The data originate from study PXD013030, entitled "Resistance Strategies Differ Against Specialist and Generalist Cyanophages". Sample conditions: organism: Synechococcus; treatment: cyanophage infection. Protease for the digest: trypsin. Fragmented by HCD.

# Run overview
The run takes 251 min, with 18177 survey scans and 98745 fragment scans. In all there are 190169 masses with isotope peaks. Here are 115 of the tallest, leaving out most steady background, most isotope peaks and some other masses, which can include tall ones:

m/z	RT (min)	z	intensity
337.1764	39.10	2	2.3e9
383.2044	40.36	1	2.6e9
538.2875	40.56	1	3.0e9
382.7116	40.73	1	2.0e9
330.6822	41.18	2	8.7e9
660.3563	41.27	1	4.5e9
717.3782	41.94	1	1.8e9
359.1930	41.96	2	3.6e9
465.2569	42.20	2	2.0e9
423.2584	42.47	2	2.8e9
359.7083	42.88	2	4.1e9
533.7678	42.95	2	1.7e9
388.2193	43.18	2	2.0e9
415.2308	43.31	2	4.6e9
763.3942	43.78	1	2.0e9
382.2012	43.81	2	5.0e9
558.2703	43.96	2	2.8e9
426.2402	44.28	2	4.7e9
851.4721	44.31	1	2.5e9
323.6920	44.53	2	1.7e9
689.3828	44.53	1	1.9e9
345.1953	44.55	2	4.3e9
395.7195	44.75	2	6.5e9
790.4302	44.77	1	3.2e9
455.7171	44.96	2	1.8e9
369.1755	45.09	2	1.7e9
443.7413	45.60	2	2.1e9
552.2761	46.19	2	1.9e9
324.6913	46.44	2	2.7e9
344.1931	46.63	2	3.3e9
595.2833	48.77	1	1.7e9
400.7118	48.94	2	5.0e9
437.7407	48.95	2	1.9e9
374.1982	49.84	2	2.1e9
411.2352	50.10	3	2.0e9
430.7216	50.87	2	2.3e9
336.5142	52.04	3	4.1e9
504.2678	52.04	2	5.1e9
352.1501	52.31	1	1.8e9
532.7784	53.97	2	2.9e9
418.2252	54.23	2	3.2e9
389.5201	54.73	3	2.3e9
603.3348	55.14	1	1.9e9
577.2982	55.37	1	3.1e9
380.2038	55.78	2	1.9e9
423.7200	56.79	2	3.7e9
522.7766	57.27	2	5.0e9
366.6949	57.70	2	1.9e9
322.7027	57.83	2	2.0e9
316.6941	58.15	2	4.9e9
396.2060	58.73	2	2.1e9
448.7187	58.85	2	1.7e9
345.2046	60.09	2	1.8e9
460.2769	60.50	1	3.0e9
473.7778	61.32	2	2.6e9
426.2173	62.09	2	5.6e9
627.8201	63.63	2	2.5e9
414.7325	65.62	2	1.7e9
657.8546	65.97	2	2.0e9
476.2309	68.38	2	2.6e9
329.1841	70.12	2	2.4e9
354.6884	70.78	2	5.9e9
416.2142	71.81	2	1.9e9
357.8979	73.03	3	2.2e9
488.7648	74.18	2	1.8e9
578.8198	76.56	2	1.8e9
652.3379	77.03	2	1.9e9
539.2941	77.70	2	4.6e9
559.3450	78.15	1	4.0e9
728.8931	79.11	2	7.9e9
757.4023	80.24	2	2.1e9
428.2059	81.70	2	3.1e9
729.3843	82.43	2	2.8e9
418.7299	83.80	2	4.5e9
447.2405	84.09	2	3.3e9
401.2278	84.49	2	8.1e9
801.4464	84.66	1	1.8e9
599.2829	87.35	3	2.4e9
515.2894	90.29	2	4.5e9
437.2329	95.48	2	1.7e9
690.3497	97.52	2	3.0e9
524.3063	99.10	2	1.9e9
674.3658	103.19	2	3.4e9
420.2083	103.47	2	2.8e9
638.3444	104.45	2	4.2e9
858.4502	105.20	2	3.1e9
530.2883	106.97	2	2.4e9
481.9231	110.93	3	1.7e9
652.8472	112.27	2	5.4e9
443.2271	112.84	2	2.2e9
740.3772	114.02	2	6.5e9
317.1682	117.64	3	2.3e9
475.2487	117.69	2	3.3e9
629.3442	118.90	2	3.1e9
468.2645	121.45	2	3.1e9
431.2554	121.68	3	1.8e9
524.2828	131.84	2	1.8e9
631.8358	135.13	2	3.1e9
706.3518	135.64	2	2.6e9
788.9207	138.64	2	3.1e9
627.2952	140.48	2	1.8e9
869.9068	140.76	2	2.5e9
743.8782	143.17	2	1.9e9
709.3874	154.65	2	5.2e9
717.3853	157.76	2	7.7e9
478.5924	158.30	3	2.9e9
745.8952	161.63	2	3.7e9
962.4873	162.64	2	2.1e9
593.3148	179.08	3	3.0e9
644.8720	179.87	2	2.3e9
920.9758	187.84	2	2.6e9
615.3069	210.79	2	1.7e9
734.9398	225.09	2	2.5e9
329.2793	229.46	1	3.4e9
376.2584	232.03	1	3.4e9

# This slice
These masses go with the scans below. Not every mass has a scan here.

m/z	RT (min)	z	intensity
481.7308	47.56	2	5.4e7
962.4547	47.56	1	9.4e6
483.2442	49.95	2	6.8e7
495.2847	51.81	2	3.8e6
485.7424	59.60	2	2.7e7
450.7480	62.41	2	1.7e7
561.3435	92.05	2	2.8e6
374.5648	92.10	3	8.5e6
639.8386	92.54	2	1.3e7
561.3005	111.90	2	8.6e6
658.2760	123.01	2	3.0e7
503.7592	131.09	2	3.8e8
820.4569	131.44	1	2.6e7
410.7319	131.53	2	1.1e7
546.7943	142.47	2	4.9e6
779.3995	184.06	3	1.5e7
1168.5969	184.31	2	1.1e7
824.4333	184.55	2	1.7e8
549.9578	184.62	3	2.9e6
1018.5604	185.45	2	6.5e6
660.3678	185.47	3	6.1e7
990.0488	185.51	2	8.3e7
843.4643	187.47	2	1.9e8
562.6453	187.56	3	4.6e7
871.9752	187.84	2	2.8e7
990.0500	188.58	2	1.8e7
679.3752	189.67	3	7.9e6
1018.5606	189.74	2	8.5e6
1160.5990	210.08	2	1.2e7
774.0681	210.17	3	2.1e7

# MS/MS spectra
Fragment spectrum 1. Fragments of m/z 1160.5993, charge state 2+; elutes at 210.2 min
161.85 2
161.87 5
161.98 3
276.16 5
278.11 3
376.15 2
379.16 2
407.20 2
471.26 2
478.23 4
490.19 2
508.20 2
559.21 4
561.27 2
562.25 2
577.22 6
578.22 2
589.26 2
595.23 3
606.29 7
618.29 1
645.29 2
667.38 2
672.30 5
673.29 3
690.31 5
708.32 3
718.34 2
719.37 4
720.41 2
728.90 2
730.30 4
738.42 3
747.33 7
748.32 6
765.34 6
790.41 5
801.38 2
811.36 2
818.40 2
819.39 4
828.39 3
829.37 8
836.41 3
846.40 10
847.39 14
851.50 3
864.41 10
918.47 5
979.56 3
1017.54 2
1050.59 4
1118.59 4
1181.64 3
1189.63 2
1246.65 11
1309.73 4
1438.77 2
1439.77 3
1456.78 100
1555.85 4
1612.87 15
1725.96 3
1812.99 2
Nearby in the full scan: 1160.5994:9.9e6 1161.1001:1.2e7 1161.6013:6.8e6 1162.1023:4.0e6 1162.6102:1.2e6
Ranked matches:
1) ETYNSLGVPIGATVQAIQAMKE | 0.99
Ions assigned: 1456.78: y14 | 1612.87: y16 | 847.39: b8-NH3 | 1246.65: y12 | 864.41: b8 | 846.40: b8-H2O | 747.33: b7-H2O | 606.29: y5 | 577.22: b5-H2O | 748.32: b7-NH3 | 765.34: b7 | 690.31: b6-H2O | 790.41: y7 | 918.47: y8 | 276.16: y2 | 1555.85: y15 | 478.23: y4 | 1118.59: y10 | 719.37: y6 | 836.41: a8 | 1725.96: y17 | 1439.77: y14-H2O 13C | 278.11: internal YN | 595.23: b5 | 708.32: b6 | 407.20: y3 | 728.90: y14++ | 589.26: y5-NH3 | 1017.54: y9 | 508.20: b4 | 1438.77: y14-H2O | 1189.63: y11 | 379.16: internal TYN | 376.15: b3-H2O | 1812.99: y18 | 490.19: b4-H2O

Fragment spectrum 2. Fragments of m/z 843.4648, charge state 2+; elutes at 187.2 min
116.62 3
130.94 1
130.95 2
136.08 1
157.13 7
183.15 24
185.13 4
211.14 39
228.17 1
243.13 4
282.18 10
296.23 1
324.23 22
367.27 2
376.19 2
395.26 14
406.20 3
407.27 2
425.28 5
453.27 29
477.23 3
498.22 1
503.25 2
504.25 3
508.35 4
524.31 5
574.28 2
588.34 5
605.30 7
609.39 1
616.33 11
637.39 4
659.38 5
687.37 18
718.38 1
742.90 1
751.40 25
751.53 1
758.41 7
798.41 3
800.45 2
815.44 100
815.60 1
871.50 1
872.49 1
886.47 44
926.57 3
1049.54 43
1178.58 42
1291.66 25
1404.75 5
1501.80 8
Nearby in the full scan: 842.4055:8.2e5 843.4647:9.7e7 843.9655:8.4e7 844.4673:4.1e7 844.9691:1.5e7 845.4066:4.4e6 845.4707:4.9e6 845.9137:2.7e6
Ranked matches:
1) AIPLLEYAPITQNSR | 0.99
Ions assigned: 815.44: y7 | 886.47: y8 | 1049.54: y9 | 1178.58: y10 | 211.14: internal IP | 453.27: internal PLLE | 751.40: y13++ | 1291.66: y11 | 183.15: internal IP-CO | 324.23: internal IPL | 687.37: internal PLLEYA | 395.26: b4 | 616.33: internal PLLEY | 282.18: b3 | 1501.80: y13 | 605.30: y5 | 157.13: a2 | 1404.75: y12 | 243.13: internal LE | 637.39: b6 | 508.35: b5 | 185.13: b2 | 406.20: internal LEY | 504.25: y4 | 798.41: y7-NH3 | 477.23: internal LEYA | 367.27: a4 | 800.45: b7 | 376.19: y3 | 609.39: a6 | 871.50: b8 | 742.90: y13-NH3++ | 718.38: y6 | 136.08: immonium Y

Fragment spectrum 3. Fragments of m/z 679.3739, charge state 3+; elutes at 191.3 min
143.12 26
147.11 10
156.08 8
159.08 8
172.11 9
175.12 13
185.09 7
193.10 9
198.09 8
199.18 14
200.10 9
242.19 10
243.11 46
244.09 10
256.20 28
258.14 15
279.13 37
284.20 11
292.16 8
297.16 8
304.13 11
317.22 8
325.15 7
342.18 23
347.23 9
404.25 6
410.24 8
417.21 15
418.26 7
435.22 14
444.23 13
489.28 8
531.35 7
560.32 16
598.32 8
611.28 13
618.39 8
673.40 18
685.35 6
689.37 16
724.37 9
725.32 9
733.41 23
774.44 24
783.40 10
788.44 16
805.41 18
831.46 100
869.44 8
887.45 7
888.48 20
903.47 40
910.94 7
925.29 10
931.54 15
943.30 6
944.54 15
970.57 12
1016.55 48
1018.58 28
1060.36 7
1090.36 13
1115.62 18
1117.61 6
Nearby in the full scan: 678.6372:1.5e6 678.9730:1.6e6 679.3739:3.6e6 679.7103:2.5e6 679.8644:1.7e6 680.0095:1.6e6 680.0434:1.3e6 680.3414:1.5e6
Ranked matches:
1) (+57.02)-LISSSASTTLSVVDTSIGIK | 0.40
Ions assigned: 256.20: a2 | 1018.58: y10 | 143.12: a1 | 733.41: y7 | 931.54: y9 | 284.20: b2 | 242.19: y2-H2O | 147.11: y1 | 618.39: y6 | 317.22: y3 | 598.32: b6-H2O | 887.45: b9-H2O | 685.35: b7-H2O

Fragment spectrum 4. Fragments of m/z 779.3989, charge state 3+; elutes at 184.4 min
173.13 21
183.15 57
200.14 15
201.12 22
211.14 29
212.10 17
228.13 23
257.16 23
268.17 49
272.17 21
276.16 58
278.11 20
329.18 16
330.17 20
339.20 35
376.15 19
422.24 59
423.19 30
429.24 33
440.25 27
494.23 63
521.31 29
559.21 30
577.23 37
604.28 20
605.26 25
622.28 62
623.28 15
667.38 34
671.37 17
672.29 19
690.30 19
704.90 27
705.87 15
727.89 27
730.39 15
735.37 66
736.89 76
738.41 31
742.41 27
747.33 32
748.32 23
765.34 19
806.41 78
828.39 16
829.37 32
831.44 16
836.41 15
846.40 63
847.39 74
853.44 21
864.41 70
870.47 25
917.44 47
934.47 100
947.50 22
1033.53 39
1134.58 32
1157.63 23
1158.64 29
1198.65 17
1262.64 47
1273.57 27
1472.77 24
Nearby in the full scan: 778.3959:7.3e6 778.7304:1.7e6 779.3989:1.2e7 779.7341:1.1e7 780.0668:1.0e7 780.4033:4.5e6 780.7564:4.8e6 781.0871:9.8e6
Against scan 1, the neutral mass is about 15.99 Da heavier. Shared peaks include that scan's b7, b8 and y2. Shifted by that mass: that scan's y3 to 423.19, y4 to 494.23, y5 to 622.28, y6 to 735.37, y7 to 806.41.
Ranked matches:
1) ETYNSLGVPIGATVQAIQAM(+15.99)KE | 0.99
Ions assigned: 934.47: y8 | 806.41: y7 | 736.89: y14++ | 847.39: b8-NH3 | 864.41: b8 | 735.37: y6 | 494.23: y4 | 846.40: b8-H2O | 622.28: y5 | 276.16: y2 | 183.15: internal PI-CO | 268.17: internal PIG | 1262.64: y12 | 917.44: y8-NH3 | 1033.53: y9 | 577.23: b5-H2O | 339.20: internal PIGA | 747.33: b7-H2O | 1134.58: y10 | 423.19: y3 | 211.14: internal PI | 742.41: y7-CH4SO | 440.25: internal PIGAT | 704.90: y14-CH4SO++ | 727.89: y14-H2O++ | 605.26: y5-NH3 | 870.47: y8-CH4SO | 1472.77: y14 | 228.13: internal VQ | 748.32: b7-NH3 | 201.12: internal SL | 173.13: internal SL-CO | 604.28: y5-H2O | 278.11: internal YN | 376.15: b3-H2O | 765.34: b7 | 671.37: y6-CH4SO | 329.18: internal TVQ | 836.41: a8 | 200.14: internal VQ-CO

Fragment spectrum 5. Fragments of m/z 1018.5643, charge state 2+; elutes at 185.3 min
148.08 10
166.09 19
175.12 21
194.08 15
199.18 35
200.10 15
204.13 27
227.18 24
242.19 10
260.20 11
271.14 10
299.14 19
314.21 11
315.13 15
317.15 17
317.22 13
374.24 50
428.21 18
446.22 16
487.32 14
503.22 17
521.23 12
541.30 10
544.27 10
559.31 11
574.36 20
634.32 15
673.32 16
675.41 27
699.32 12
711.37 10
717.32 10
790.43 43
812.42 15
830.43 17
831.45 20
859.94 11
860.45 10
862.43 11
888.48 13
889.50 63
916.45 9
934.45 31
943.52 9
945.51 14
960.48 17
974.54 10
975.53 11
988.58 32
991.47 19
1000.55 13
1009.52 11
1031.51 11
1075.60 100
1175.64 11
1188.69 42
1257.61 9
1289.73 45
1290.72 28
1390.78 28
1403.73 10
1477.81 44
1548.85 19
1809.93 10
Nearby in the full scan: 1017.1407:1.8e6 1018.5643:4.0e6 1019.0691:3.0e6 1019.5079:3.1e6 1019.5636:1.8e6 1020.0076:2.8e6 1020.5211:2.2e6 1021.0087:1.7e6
Ranked matches: unassigned

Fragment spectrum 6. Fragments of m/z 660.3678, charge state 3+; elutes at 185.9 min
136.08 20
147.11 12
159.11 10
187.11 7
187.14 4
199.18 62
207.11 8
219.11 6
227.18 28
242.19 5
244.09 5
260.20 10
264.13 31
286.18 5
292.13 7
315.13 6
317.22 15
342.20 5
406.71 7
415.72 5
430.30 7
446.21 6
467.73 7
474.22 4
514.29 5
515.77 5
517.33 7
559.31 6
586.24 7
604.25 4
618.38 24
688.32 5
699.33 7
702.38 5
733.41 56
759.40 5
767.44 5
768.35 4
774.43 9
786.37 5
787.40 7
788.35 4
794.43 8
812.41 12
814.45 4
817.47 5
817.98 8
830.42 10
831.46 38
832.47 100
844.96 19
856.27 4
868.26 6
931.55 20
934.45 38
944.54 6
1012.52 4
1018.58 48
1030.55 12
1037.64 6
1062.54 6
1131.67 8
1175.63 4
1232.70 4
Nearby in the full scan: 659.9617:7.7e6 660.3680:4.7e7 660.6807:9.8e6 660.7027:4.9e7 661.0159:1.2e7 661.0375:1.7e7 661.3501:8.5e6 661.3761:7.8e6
Ranked matches:
1) LISSSASTTLSVVDTSIGIK | 0.99
Ions assigned: 832.47: y8 | 199.18: a2 | 733.41: y7 | 1018.58: y10 | 227.18: b2 | 618.38: y6 | 931.55: y9 | 317.22: y3 | 1030.55: b11-H2O | 147.11: y1 | 260.20: y2 | 159.11: y3++ | 830.42: b9-H2O | 1131.67: y11 | 187.11: internal SV | 430.30: y4 | 517.33: y5 | 559.31: b6 | 242.19: y2-H2O | 286.18: internal SVV | 702.38: y14-NH3++ | 1232.70: y12

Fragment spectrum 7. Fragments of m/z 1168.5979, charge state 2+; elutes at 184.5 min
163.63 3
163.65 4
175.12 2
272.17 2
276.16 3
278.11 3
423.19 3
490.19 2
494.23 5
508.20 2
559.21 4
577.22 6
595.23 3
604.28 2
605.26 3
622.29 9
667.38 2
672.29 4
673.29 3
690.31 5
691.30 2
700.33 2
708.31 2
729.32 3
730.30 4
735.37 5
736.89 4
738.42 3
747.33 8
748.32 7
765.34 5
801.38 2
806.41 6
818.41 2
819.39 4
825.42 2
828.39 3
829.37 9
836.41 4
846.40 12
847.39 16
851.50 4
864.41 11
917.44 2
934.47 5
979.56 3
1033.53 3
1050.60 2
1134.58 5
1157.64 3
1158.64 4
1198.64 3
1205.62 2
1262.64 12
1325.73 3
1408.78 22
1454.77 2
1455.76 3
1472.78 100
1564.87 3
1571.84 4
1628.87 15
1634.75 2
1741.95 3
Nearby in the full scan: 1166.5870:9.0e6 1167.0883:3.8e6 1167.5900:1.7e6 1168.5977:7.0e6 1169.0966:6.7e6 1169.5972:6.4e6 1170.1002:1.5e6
Same neutral mass as scan 4, at another charge and at about the same time. The peaks in common include that scan's y6, y7, y8, y9, y10, y12, y14 and y14++.
Ranked matches:
1) ETYNSLGVPIGATVQAIQAM(+15.99)KE | 0.99
Ions assigned: 1472.78: y14 | 1408.78: y14-CH4SO | 847.39: b8-NH3 | 1628.87: y16 | 1262.64: y12 | 846.40: b8-H2O | 864.41: b8 | 622.29: y5 | 747.33: b7-H2O | 748.32: b7-NH3 | 577.22: b5-H2O | 806.41: y7 | 494.23: y4 | 690.31: b6-H2O | 934.47: y8 | 735.37: y6 | 765.34: b7 | 1134.58: y10 | 836.41: a8 | 1571.84: y15 | 736.89: y14++ | 1198.64: y12-CH4SO | 595.23: b5 | 1455.76: y14-NH3 | 1564.87: y16-CH4SO | 605.26: y5-NH3 | 423.19: y3 | 278.11: internal YN | 276.16: y2 | 1033.53: y9 | 1741.95: y17 | 1454.77: y14-H2O | 917.44: y8-NH3 | 508.20: b4 | 708.31: b6 | 604.28: y5-H2O | 1205.62: y11

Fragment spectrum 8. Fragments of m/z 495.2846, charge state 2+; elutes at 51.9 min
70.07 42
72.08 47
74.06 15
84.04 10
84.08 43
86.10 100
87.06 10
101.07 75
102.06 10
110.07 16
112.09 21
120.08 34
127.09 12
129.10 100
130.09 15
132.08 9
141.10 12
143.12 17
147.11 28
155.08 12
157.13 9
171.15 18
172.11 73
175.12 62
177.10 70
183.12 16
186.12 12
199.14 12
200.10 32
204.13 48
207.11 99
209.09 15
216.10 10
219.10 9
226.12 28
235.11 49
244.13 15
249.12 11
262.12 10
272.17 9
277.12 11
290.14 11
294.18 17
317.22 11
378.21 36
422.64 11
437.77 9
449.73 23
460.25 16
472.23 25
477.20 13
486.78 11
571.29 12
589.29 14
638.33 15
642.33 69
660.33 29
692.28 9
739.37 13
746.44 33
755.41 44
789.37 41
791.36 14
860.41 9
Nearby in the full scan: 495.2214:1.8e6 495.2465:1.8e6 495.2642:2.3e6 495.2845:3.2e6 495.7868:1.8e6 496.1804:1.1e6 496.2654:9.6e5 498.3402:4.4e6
Ranked matches:
1) DKSQTLIGK | 0.99
Ions assigned: 86.10: immonium L/I | 129.10: y1-H2O | 101.07: immonium Q | 204.13: y2 | 84.08: immonium K-NH3 | 746.44: y7 | 226.12: b2-H2O | 147.11: y1 | 130.09: y1-NH3 | 74.06: immonium T | 244.13: b2 | 186.12: y2-H2O | 317.22: y3 | 84.04: immonium Q-NH3 | 437.77: y8++

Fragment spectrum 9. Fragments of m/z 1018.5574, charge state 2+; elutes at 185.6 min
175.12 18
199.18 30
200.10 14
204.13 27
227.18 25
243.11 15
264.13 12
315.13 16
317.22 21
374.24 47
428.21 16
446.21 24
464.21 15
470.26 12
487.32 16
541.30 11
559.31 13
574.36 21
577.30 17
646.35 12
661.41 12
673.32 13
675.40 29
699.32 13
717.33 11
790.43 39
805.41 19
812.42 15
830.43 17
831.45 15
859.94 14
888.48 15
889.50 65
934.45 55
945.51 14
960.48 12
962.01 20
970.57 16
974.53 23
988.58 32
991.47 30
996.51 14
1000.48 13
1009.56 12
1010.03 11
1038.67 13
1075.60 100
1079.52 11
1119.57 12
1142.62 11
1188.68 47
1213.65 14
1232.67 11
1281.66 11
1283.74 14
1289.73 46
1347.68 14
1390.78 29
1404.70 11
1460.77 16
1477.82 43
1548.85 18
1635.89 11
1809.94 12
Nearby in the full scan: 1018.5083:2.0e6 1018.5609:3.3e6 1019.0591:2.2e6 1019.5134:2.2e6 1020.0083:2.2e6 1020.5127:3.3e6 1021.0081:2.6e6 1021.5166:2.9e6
Ranked matches: no reliable match

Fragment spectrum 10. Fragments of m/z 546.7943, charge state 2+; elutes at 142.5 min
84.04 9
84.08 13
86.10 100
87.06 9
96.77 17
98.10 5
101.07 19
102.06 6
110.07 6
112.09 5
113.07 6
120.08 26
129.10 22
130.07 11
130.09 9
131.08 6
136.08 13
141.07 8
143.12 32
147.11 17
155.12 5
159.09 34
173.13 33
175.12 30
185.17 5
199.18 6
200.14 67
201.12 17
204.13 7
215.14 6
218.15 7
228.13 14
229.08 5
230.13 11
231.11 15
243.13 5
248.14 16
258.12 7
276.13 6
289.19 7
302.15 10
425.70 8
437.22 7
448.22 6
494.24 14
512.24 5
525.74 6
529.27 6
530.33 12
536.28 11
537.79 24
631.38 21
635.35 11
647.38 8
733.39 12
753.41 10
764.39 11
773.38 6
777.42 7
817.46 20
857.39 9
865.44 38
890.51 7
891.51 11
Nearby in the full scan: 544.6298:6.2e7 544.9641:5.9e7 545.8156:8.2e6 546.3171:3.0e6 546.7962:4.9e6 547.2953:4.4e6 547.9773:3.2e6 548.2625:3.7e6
Ranked matches:
1) QFWTLQAAK | 0.99
Ions assigned: 86.10: immonium L/I | 200.14: y2-H2O | 159.09: immonium W | 120.08: immonium F | 537.79: parent-H2O++ | 129.10: y1-H2O | 631.38: y6 | 817.46: y7 | 101.07: a1 | 147.11: y1 | 201.12: y2-NH3 | 248.14: a2 | 84.08: immonium K-NH3 | 530.33: y5 | 130.09: y1-NH3 | 84.04: immonium Q-NH3 | 218.15: y2 | 289.19: y3 | 258.12: b2-H2O | 529.27: internal WTLQ | 276.13: b2

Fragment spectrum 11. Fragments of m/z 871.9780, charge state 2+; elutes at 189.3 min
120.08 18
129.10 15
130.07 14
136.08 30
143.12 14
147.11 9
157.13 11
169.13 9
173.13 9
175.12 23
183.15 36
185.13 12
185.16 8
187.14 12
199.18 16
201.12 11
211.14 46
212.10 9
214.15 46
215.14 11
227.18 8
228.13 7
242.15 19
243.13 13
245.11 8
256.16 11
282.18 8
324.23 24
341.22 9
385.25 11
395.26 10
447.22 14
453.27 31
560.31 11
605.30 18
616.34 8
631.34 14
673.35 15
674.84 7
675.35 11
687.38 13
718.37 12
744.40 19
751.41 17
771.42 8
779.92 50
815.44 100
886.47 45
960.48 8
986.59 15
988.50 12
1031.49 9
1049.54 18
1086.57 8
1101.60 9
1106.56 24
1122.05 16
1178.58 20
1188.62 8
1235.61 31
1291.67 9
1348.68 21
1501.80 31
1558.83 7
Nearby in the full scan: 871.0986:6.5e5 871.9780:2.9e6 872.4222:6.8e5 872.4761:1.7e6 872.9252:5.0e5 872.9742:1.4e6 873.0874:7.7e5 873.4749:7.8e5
Relative to scan 2, the neutral mass is about 57.03 Da heavier. The peaks in common include that scan's b2, b3, b4, y5, y7, y8 and y9. Shifted by that mass, divided by the ion's charge: that scan's y10 to 1235.61, y11 to 1348.68, y13 to 1558.83, y13++ to 779.92.
Ranked matches:
1) AIPLLE(+57.02)YAPITQNSR | 0.70
Ions assigned: 815.44: y7 | 779.92: y13++ | 886.47: y8 | 1235.61: y10 | 136.08: immonium Y | 324.23: internal IPL | 175.12: y1 | 1348.68: y11 | 605.30: y5 | 1049.54: y9 | 185.13: b2 | 675.35: y11++ 13C | 157.13: a2 | 395.26: b4 | 282.18: b3 | 674.84: y11++ | 1558.83: y13

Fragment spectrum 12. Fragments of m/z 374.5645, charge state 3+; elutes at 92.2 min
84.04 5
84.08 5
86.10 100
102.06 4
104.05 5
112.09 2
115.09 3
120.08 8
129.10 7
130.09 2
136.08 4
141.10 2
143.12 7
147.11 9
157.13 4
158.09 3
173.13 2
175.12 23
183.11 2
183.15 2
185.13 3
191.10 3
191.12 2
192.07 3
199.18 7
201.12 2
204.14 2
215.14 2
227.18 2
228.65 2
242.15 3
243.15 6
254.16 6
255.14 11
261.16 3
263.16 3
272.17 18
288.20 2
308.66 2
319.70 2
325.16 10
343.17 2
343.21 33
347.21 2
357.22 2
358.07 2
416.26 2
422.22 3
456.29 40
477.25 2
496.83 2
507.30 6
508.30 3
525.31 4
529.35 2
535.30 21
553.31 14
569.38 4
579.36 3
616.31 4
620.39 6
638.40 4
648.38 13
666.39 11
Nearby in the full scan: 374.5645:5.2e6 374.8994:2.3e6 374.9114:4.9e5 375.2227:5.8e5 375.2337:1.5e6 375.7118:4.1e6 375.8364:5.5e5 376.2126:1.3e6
Ranked matches:
1) EGRPLLIAPR | 0.99
Ions assigned: 86.10: immonium L/I | 456.29: y4 | 343.21: y3 | 175.12: y1 | 535.30: b5-H2O | 272.17: y2 | 553.31: b5 | 648.38: b6-H2O | 255.14: y2-NH3 | 666.39: b6 | 325.16: b3-H2O | 199.18: internal LL-CO | 84.04: immonium E-H2O | 569.38: y5 | 157.13: internal IA-CO | 525.31: a5 | 102.06: a1 | 638.40: a6 | 422.22: b4-H2O | 185.13: internal IA | 158.09: y1-NH3 | 112.09: immonium R-NH3 | 227.18: internal LL | 343.17: b3 | 228.65: y4++

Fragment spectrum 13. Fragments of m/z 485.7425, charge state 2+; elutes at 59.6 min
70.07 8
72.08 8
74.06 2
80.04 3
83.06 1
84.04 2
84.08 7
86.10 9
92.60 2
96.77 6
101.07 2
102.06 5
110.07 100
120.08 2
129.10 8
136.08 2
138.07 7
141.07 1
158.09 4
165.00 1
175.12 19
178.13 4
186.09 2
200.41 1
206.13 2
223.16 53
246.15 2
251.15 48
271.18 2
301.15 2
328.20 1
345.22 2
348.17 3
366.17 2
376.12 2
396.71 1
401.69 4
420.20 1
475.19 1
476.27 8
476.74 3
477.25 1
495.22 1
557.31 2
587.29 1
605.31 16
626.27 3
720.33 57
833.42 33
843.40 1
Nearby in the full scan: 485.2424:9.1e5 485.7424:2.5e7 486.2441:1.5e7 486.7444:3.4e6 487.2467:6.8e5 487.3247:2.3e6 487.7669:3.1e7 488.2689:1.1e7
Ranked matches:
1) HLDEMVAR | 0.99
Ions assigned: 110.07: immonium H | 720.33: y6 | 223.16: a2 | 251.15: b2 | 833.42: y7 | 175.12: y1 | 605.31: y5 | 86.10: immonium L/I | 72.08: immonium V | 476.27: y4 | 102.06: immonium E | 158.09: y1-NH3 | 348.17: b3-H2O | 476.74: parent-H2O++ | 626.27: b5 | 84.04: immonium E-H2O | 246.15: y2 | 376.12: internal DEM | 345.22: y3 | 366.17: b3 | 328.20: y3-NH3 | 495.22: b4 | 475.19: internal DEMV | 587.29: y5-H2O

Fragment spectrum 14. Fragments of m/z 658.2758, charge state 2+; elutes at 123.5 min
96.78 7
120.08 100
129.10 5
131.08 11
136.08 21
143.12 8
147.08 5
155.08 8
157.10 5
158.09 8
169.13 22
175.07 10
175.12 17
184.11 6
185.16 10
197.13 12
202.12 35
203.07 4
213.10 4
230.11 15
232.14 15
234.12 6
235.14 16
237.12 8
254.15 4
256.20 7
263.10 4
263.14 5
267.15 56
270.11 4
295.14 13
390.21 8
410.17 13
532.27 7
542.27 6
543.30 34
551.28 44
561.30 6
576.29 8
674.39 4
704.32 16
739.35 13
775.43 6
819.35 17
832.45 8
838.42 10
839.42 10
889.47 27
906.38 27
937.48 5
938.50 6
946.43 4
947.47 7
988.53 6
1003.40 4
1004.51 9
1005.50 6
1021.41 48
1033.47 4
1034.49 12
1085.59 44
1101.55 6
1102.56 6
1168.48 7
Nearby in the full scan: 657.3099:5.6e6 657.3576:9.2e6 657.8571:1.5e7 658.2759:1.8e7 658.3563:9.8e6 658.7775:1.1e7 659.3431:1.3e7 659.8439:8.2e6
Ranked matches:
1) FFDSN(+0.98)GDELDR | 0.99
Ions assigned: 120.08: immonium F | 267.15: a2 | 1021.41: y9 | 906.38: y8 | 175.12: y1 | 819.35: y7 | 704.32: y6 | 295.14: b2 | 410.17: b3 | 158.09: y1-NH3 | 1168.48: y10 | 532.27: y4 | 1003.40: y9-H2O

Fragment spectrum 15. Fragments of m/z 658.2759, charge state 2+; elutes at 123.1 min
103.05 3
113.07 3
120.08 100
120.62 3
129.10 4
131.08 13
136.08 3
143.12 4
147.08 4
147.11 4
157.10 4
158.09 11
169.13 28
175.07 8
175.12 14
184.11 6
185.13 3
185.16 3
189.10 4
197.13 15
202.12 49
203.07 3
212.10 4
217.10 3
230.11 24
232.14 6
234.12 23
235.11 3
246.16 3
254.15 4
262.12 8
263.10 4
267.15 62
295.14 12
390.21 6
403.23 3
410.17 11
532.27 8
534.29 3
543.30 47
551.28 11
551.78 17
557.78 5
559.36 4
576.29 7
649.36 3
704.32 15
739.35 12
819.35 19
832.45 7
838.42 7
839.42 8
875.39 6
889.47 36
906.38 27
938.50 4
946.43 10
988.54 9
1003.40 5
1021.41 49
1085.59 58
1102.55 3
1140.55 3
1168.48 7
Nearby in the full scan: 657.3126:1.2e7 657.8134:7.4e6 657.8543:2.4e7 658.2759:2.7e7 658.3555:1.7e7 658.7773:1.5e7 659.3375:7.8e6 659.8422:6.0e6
The same precursor as scan 14 and at about the same time. The peaks in common include that scan's b3, y1, y4, y6, y7, y8, y9 and y10.
Ranked matches:
1) FFDSN(+0.98)GDELDR | 0.99
Ions assigned: 120.08: immonium F | 267.15: a2 | 1021.41: y9 | 906.38: y8 | 819.35: y7 | 704.32: y6 | 175.12: y1 | 295.14: b2 | 158.09: y1-NH3 | 410.17: b3 | 175.07: internal DS-CO | 532.27: y4 | 1168.48: y10 | 1003.40: y9-H2O | 263.10: internal FD | 203.07: internal DS | 235.11: internal FD-CO | 403.23: y3

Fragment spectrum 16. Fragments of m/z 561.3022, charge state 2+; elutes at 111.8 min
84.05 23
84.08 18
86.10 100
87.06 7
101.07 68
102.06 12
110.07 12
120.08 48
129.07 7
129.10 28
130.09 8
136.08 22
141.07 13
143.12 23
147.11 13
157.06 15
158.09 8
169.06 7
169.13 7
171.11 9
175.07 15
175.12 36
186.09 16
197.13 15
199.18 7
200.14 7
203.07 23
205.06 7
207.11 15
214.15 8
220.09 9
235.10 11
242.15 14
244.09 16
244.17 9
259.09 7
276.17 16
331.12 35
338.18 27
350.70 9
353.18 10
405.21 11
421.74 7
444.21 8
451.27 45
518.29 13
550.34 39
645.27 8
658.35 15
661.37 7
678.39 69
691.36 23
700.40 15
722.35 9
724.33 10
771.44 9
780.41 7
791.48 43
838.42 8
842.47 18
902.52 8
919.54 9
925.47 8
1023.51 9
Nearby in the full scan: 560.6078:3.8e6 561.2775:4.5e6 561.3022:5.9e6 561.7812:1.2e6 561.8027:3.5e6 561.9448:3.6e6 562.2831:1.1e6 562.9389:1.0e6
Ranked matches:
1) SDQLQVIYR | 0.99
Ions assigned: 86.10: immonium L/I | 678.39: y5 | 101.07: immonium Q | 451.27: y3 | 791.48: y6 | 550.34: y4 | 175.12: y1 | 331.12: b3 | 338.18: y2 | 84.05: immonium Q-NH3 | 203.07: b2 | 136.08: immonium Y | 244.09: internal DQ | 175.07: a2 | 242.15: internal QL | 919.54: y7 | 158.09: y1-NH3 | 214.15: internal QL-CO | 902.52: y7-NH3 | 444.21: b4 | 661.37: y5-NH3

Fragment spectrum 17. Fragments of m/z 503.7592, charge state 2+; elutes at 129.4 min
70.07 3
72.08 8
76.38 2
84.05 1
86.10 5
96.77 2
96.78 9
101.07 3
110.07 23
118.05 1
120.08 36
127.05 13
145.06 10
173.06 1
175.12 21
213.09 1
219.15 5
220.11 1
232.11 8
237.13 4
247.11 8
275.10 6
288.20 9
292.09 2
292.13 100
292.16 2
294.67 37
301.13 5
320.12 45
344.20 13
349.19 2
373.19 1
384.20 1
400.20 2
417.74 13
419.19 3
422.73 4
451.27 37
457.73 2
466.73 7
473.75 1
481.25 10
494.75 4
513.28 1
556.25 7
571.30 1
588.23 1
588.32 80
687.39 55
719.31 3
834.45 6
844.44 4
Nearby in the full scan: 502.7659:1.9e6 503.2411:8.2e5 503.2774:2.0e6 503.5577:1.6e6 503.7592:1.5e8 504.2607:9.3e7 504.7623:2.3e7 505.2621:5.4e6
Ranked matches: no confident match

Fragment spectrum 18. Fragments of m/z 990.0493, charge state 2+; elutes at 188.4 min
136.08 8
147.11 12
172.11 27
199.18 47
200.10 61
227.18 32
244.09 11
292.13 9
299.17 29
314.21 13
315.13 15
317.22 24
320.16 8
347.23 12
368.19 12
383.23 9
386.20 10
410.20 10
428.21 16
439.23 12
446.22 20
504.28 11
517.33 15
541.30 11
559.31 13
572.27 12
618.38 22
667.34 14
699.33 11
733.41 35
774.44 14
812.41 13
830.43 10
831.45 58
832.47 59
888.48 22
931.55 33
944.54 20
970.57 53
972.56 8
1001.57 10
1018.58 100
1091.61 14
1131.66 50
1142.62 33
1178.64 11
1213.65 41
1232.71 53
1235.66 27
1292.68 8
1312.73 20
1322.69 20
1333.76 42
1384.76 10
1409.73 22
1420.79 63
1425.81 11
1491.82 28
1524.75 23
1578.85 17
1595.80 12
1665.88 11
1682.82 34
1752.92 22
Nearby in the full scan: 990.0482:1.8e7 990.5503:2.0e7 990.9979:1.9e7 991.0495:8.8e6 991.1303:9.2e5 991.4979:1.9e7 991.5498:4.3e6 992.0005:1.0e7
The same neutral mass as scan 6, in a different charge state, but 2 min later. Recurring here: that scan's y5, y6, y7, y8, y9, y10, y11 and y12.
Ranked matches:
1) LISSSASTTLSVVDTSIGIK | 0.99
Ions assigned: 1018.58: y10 | 1420.79: y14 | 832.47: y8 | 1232.71: y12 | 1131.66: y11 | 199.18: a2 | 1333.76: y13 | 733.41: y7 | 931.55: y9 | 227.18: b2 | 1491.82: y15 | 317.22: y3 | 1752.92: y18 | 618.38: y6 | 1578.85: y16 | 517.33: y5 | 559.31: b6 | 314.21: b3 | 147.11: y1 | 541.30: b6-H2O | 1665.88: y17 | 830.43: b9-H2O | 383.23: b4-H2O

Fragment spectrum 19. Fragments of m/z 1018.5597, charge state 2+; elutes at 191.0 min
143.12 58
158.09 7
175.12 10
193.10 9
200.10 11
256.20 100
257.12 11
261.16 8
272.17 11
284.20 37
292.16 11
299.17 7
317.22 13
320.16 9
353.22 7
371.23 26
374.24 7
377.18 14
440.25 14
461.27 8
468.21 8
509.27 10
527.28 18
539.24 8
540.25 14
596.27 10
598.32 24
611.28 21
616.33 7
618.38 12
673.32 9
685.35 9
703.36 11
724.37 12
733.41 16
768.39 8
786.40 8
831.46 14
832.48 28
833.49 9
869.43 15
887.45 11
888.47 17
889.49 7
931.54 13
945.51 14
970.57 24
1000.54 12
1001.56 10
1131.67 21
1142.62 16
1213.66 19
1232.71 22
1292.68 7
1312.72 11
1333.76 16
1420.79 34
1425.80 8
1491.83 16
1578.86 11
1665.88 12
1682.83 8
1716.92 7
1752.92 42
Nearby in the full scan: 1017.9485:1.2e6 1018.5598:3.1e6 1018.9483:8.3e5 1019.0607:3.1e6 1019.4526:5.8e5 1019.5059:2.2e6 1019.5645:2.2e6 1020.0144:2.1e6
Ranked matches:
1) (+57.02)-LISSSASTTLSVVDTSIGIK | 0.40
Ions assigned: 256.20: a2 | 143.12: a1 | 1752.92: y18 | 284.20: b2 | 1420.79: y14 | 832.48: y8 | 371.23: b3 | 598.32: b6-H2O | 1232.71: y12 | 1131.67: y11 | 527.28: b5-H2O | 1491.83: y15 | 1333.76: y13 | 733.41: y7 | 440.25: b4-H2O | 317.22: y3 | 931.54: y9 | 1000.54: b10-H2O | 618.38: y6 | 1665.88: y17 | 1578.86: y16 | 703.36: b7 | 887.45: b9-H2O | 1001.56: y10-NH3 | 685.35: b7-H2O | 786.40: b8-H2O | 616.33: b6 | 353.22: b3-H2O

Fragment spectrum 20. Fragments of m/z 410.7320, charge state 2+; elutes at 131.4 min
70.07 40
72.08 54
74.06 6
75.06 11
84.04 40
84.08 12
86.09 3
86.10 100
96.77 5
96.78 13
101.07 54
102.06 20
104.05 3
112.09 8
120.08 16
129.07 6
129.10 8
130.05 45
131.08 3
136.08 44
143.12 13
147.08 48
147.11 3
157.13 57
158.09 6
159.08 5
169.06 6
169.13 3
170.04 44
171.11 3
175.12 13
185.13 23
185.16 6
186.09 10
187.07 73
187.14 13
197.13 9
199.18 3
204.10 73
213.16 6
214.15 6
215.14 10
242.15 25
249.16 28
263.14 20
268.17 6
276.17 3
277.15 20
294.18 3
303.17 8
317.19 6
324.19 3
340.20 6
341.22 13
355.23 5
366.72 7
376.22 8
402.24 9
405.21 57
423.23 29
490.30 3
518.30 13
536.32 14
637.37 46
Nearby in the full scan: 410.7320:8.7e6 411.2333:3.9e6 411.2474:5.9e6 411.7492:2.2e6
Ranked matches:
1) YLQLVGQ | 0.90
Ions assigned: 86.10: immonium L/I | 204.10: y2 | 187.07: y2-NH3 | 405.21: b3 | 72.08: immonium V | 101.07: immonium Q | 147.08: y1 | 130.05: y1-NH3 | 136.08: immonium Y | 84.04: immonium Q-NH3 | 249.16: a2 | 242.15: internal LQ | 277.15: b2 | 518.30: b4 | 341.22: internal QLV | 186.09: y2-H2O | 303.17: y3 | 129.07: y1-H2O | 185.16: internal LV-CO | 214.15: internal LQ-CO | 213.16: internal LV | 355.23: internal LQL | 490.30: a4

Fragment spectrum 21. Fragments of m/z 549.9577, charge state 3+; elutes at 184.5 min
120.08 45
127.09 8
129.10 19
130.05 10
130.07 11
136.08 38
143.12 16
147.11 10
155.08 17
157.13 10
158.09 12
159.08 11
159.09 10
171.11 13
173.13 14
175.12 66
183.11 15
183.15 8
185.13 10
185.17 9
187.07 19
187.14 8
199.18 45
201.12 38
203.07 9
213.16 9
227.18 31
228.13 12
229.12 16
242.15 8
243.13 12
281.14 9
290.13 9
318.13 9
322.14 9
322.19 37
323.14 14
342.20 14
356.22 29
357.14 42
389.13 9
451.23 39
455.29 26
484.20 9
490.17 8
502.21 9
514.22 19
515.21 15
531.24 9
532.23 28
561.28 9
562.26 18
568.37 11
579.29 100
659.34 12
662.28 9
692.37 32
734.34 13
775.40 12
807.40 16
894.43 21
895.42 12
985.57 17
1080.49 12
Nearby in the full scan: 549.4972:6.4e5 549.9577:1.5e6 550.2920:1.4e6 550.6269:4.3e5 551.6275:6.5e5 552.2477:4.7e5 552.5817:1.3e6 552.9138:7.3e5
Ranked matches:
1) LLEVLGESDIQEFR | 0.99
Ions assigned: 579.29: y4 | 175.12: y1 | 120.08: immonium F | 199.18: a2 | 451.23: y3 | 201.12: internal EV-CO | 322.19: y2 | 692.37: y5 | 227.18: b2 | 356.22: b3 | 532.23: y9-NH3++ | 455.29: b4 | 894.43: y7 | 187.07: internal GE | 562.26: y4-NH3 | 807.40: y6 | 143.12: internal LG-CO | 229.12: internal EV | 342.20: internal LEV | 171.11: internal LG | 158.09: y1-NH3 | 1080.49: y9 | 243.13: internal LE | 159.08: internal GE-CO | 568.37: b5 | 185.17: internal VL-CO | 281.14: y4-H2O++ | 389.13: internal GESD | 203.07: internal SD | 213.16: internal VL | 561.28: y4-H2O | 242.15: internal IQ

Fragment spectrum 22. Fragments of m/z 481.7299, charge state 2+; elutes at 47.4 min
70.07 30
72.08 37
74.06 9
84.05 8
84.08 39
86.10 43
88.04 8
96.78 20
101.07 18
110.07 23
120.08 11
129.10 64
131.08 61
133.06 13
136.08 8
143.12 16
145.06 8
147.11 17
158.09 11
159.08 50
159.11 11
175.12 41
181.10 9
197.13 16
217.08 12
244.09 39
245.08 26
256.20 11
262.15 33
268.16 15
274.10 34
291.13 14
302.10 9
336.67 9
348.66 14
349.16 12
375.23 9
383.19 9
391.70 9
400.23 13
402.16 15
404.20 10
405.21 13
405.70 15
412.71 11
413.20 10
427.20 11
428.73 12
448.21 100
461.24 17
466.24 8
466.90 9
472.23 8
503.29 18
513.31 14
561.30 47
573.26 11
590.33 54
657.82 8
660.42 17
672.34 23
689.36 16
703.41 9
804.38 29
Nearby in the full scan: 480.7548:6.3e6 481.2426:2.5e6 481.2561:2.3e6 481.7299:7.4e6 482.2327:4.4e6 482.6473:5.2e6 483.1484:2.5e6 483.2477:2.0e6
Ranked matches:
1) SADQIGESR | 0.99
Ions assigned: 448.21: y4 | 131.08: a2 | 159.08: b2 | 561.30: y5 | 86.10: immonium L/I | 175.12: y1 | 274.10: b3 | 262.15: y2 | 804.38: y7 | 672.34: y6-NH3 | 101.07: immonium Q | 689.36: y6 | 402.16: b4 | 158.09: y1-NH3 | 84.05: immonium E-H2O | 88.04: immonium D

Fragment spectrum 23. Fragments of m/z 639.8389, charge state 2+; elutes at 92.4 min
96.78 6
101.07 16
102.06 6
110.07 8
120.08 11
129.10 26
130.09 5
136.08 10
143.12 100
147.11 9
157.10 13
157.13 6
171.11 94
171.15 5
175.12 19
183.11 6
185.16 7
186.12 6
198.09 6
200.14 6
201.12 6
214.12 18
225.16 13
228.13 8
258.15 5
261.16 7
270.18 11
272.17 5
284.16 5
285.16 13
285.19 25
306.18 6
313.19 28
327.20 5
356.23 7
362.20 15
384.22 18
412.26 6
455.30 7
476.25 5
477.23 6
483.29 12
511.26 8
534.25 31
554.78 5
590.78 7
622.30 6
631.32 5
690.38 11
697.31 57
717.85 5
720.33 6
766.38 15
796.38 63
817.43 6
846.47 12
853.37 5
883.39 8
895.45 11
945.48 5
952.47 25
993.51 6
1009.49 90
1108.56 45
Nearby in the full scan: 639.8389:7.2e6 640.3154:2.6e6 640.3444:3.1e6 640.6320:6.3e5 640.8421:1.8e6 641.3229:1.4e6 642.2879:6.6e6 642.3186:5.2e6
Ranked matches:
1) AVVGGVVYGDTNK | 0.99
Ions assigned: 143.12: a2 | 171.11: b2 | 1009.49: y10 | 796.38: y7 | 697.31: y6 | 1108.56: y11 | 534.25: y5 | 313.19: internal VVGG | 129.10: y1-H2O | 952.47: y9 | 384.22: b5 | 214.12: internal VGG | 362.20: y3 | 157.10: internal VG | 483.29: b6 | 895.45: y8 | 270.18: b3 | 136.08: immonium Y | 147.11: y1 | 455.30: a6 | 261.16: y2 | 356.23: a5 | 477.23: y4 | 327.20: b4 | 554.78: y11++ | 130.09: y1-NH3

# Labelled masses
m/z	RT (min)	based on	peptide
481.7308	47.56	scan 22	SADQIGESR
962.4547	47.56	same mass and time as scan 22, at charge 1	SADQIGESR
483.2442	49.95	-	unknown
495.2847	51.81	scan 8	DKSQTLIGK
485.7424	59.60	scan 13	HLDEMVAR
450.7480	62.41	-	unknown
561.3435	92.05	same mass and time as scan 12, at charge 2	EGRPLLIAPR
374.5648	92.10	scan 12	EGRPLLIAPR
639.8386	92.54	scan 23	AVVGGVVYGDTNK
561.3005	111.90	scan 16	SDQLQVIYR
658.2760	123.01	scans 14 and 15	FFDSN(+0.98)GDELDR
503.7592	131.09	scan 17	unknown
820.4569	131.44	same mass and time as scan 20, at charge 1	YLQLVGQ
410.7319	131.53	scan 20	YLQLVGQ
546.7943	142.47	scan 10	QFWTLQAAK
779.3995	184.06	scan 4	ETYNSLGVPIGATVQAIQAM(+15.99)KE
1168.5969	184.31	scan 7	ETYNSLGVPIGATVQAIQAM(+15.99)KE
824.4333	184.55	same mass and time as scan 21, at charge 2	LLEVLGESDIQEFR
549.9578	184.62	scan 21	LLEVLGESDIQEFR
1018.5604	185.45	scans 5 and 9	unknown
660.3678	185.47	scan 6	LISSSASTTLSVVDTSIGIK
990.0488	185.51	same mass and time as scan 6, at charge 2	LISSSASTTLSVVDTSIGIK
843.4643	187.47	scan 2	AIPLLEYAPITQNSR
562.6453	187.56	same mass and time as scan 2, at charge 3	AIPLLEYAPITQNSR
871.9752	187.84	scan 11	AIPLLE(+57.02)YAPITQNSR (uncertain)
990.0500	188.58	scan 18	LISSSASTTLSVVDTSIGIK
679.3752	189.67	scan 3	(+57.02)-LISSSASTTLSVVDTSIGIK (only a guess)
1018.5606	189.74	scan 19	(+57.02)-LISSSASTTLSVVDTSIGIK (only a guess)
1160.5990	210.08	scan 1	ETYNSLGVPIGATVQAIQAMKE
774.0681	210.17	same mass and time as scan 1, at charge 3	ETYNSLGVPIGATVQAIQAMKE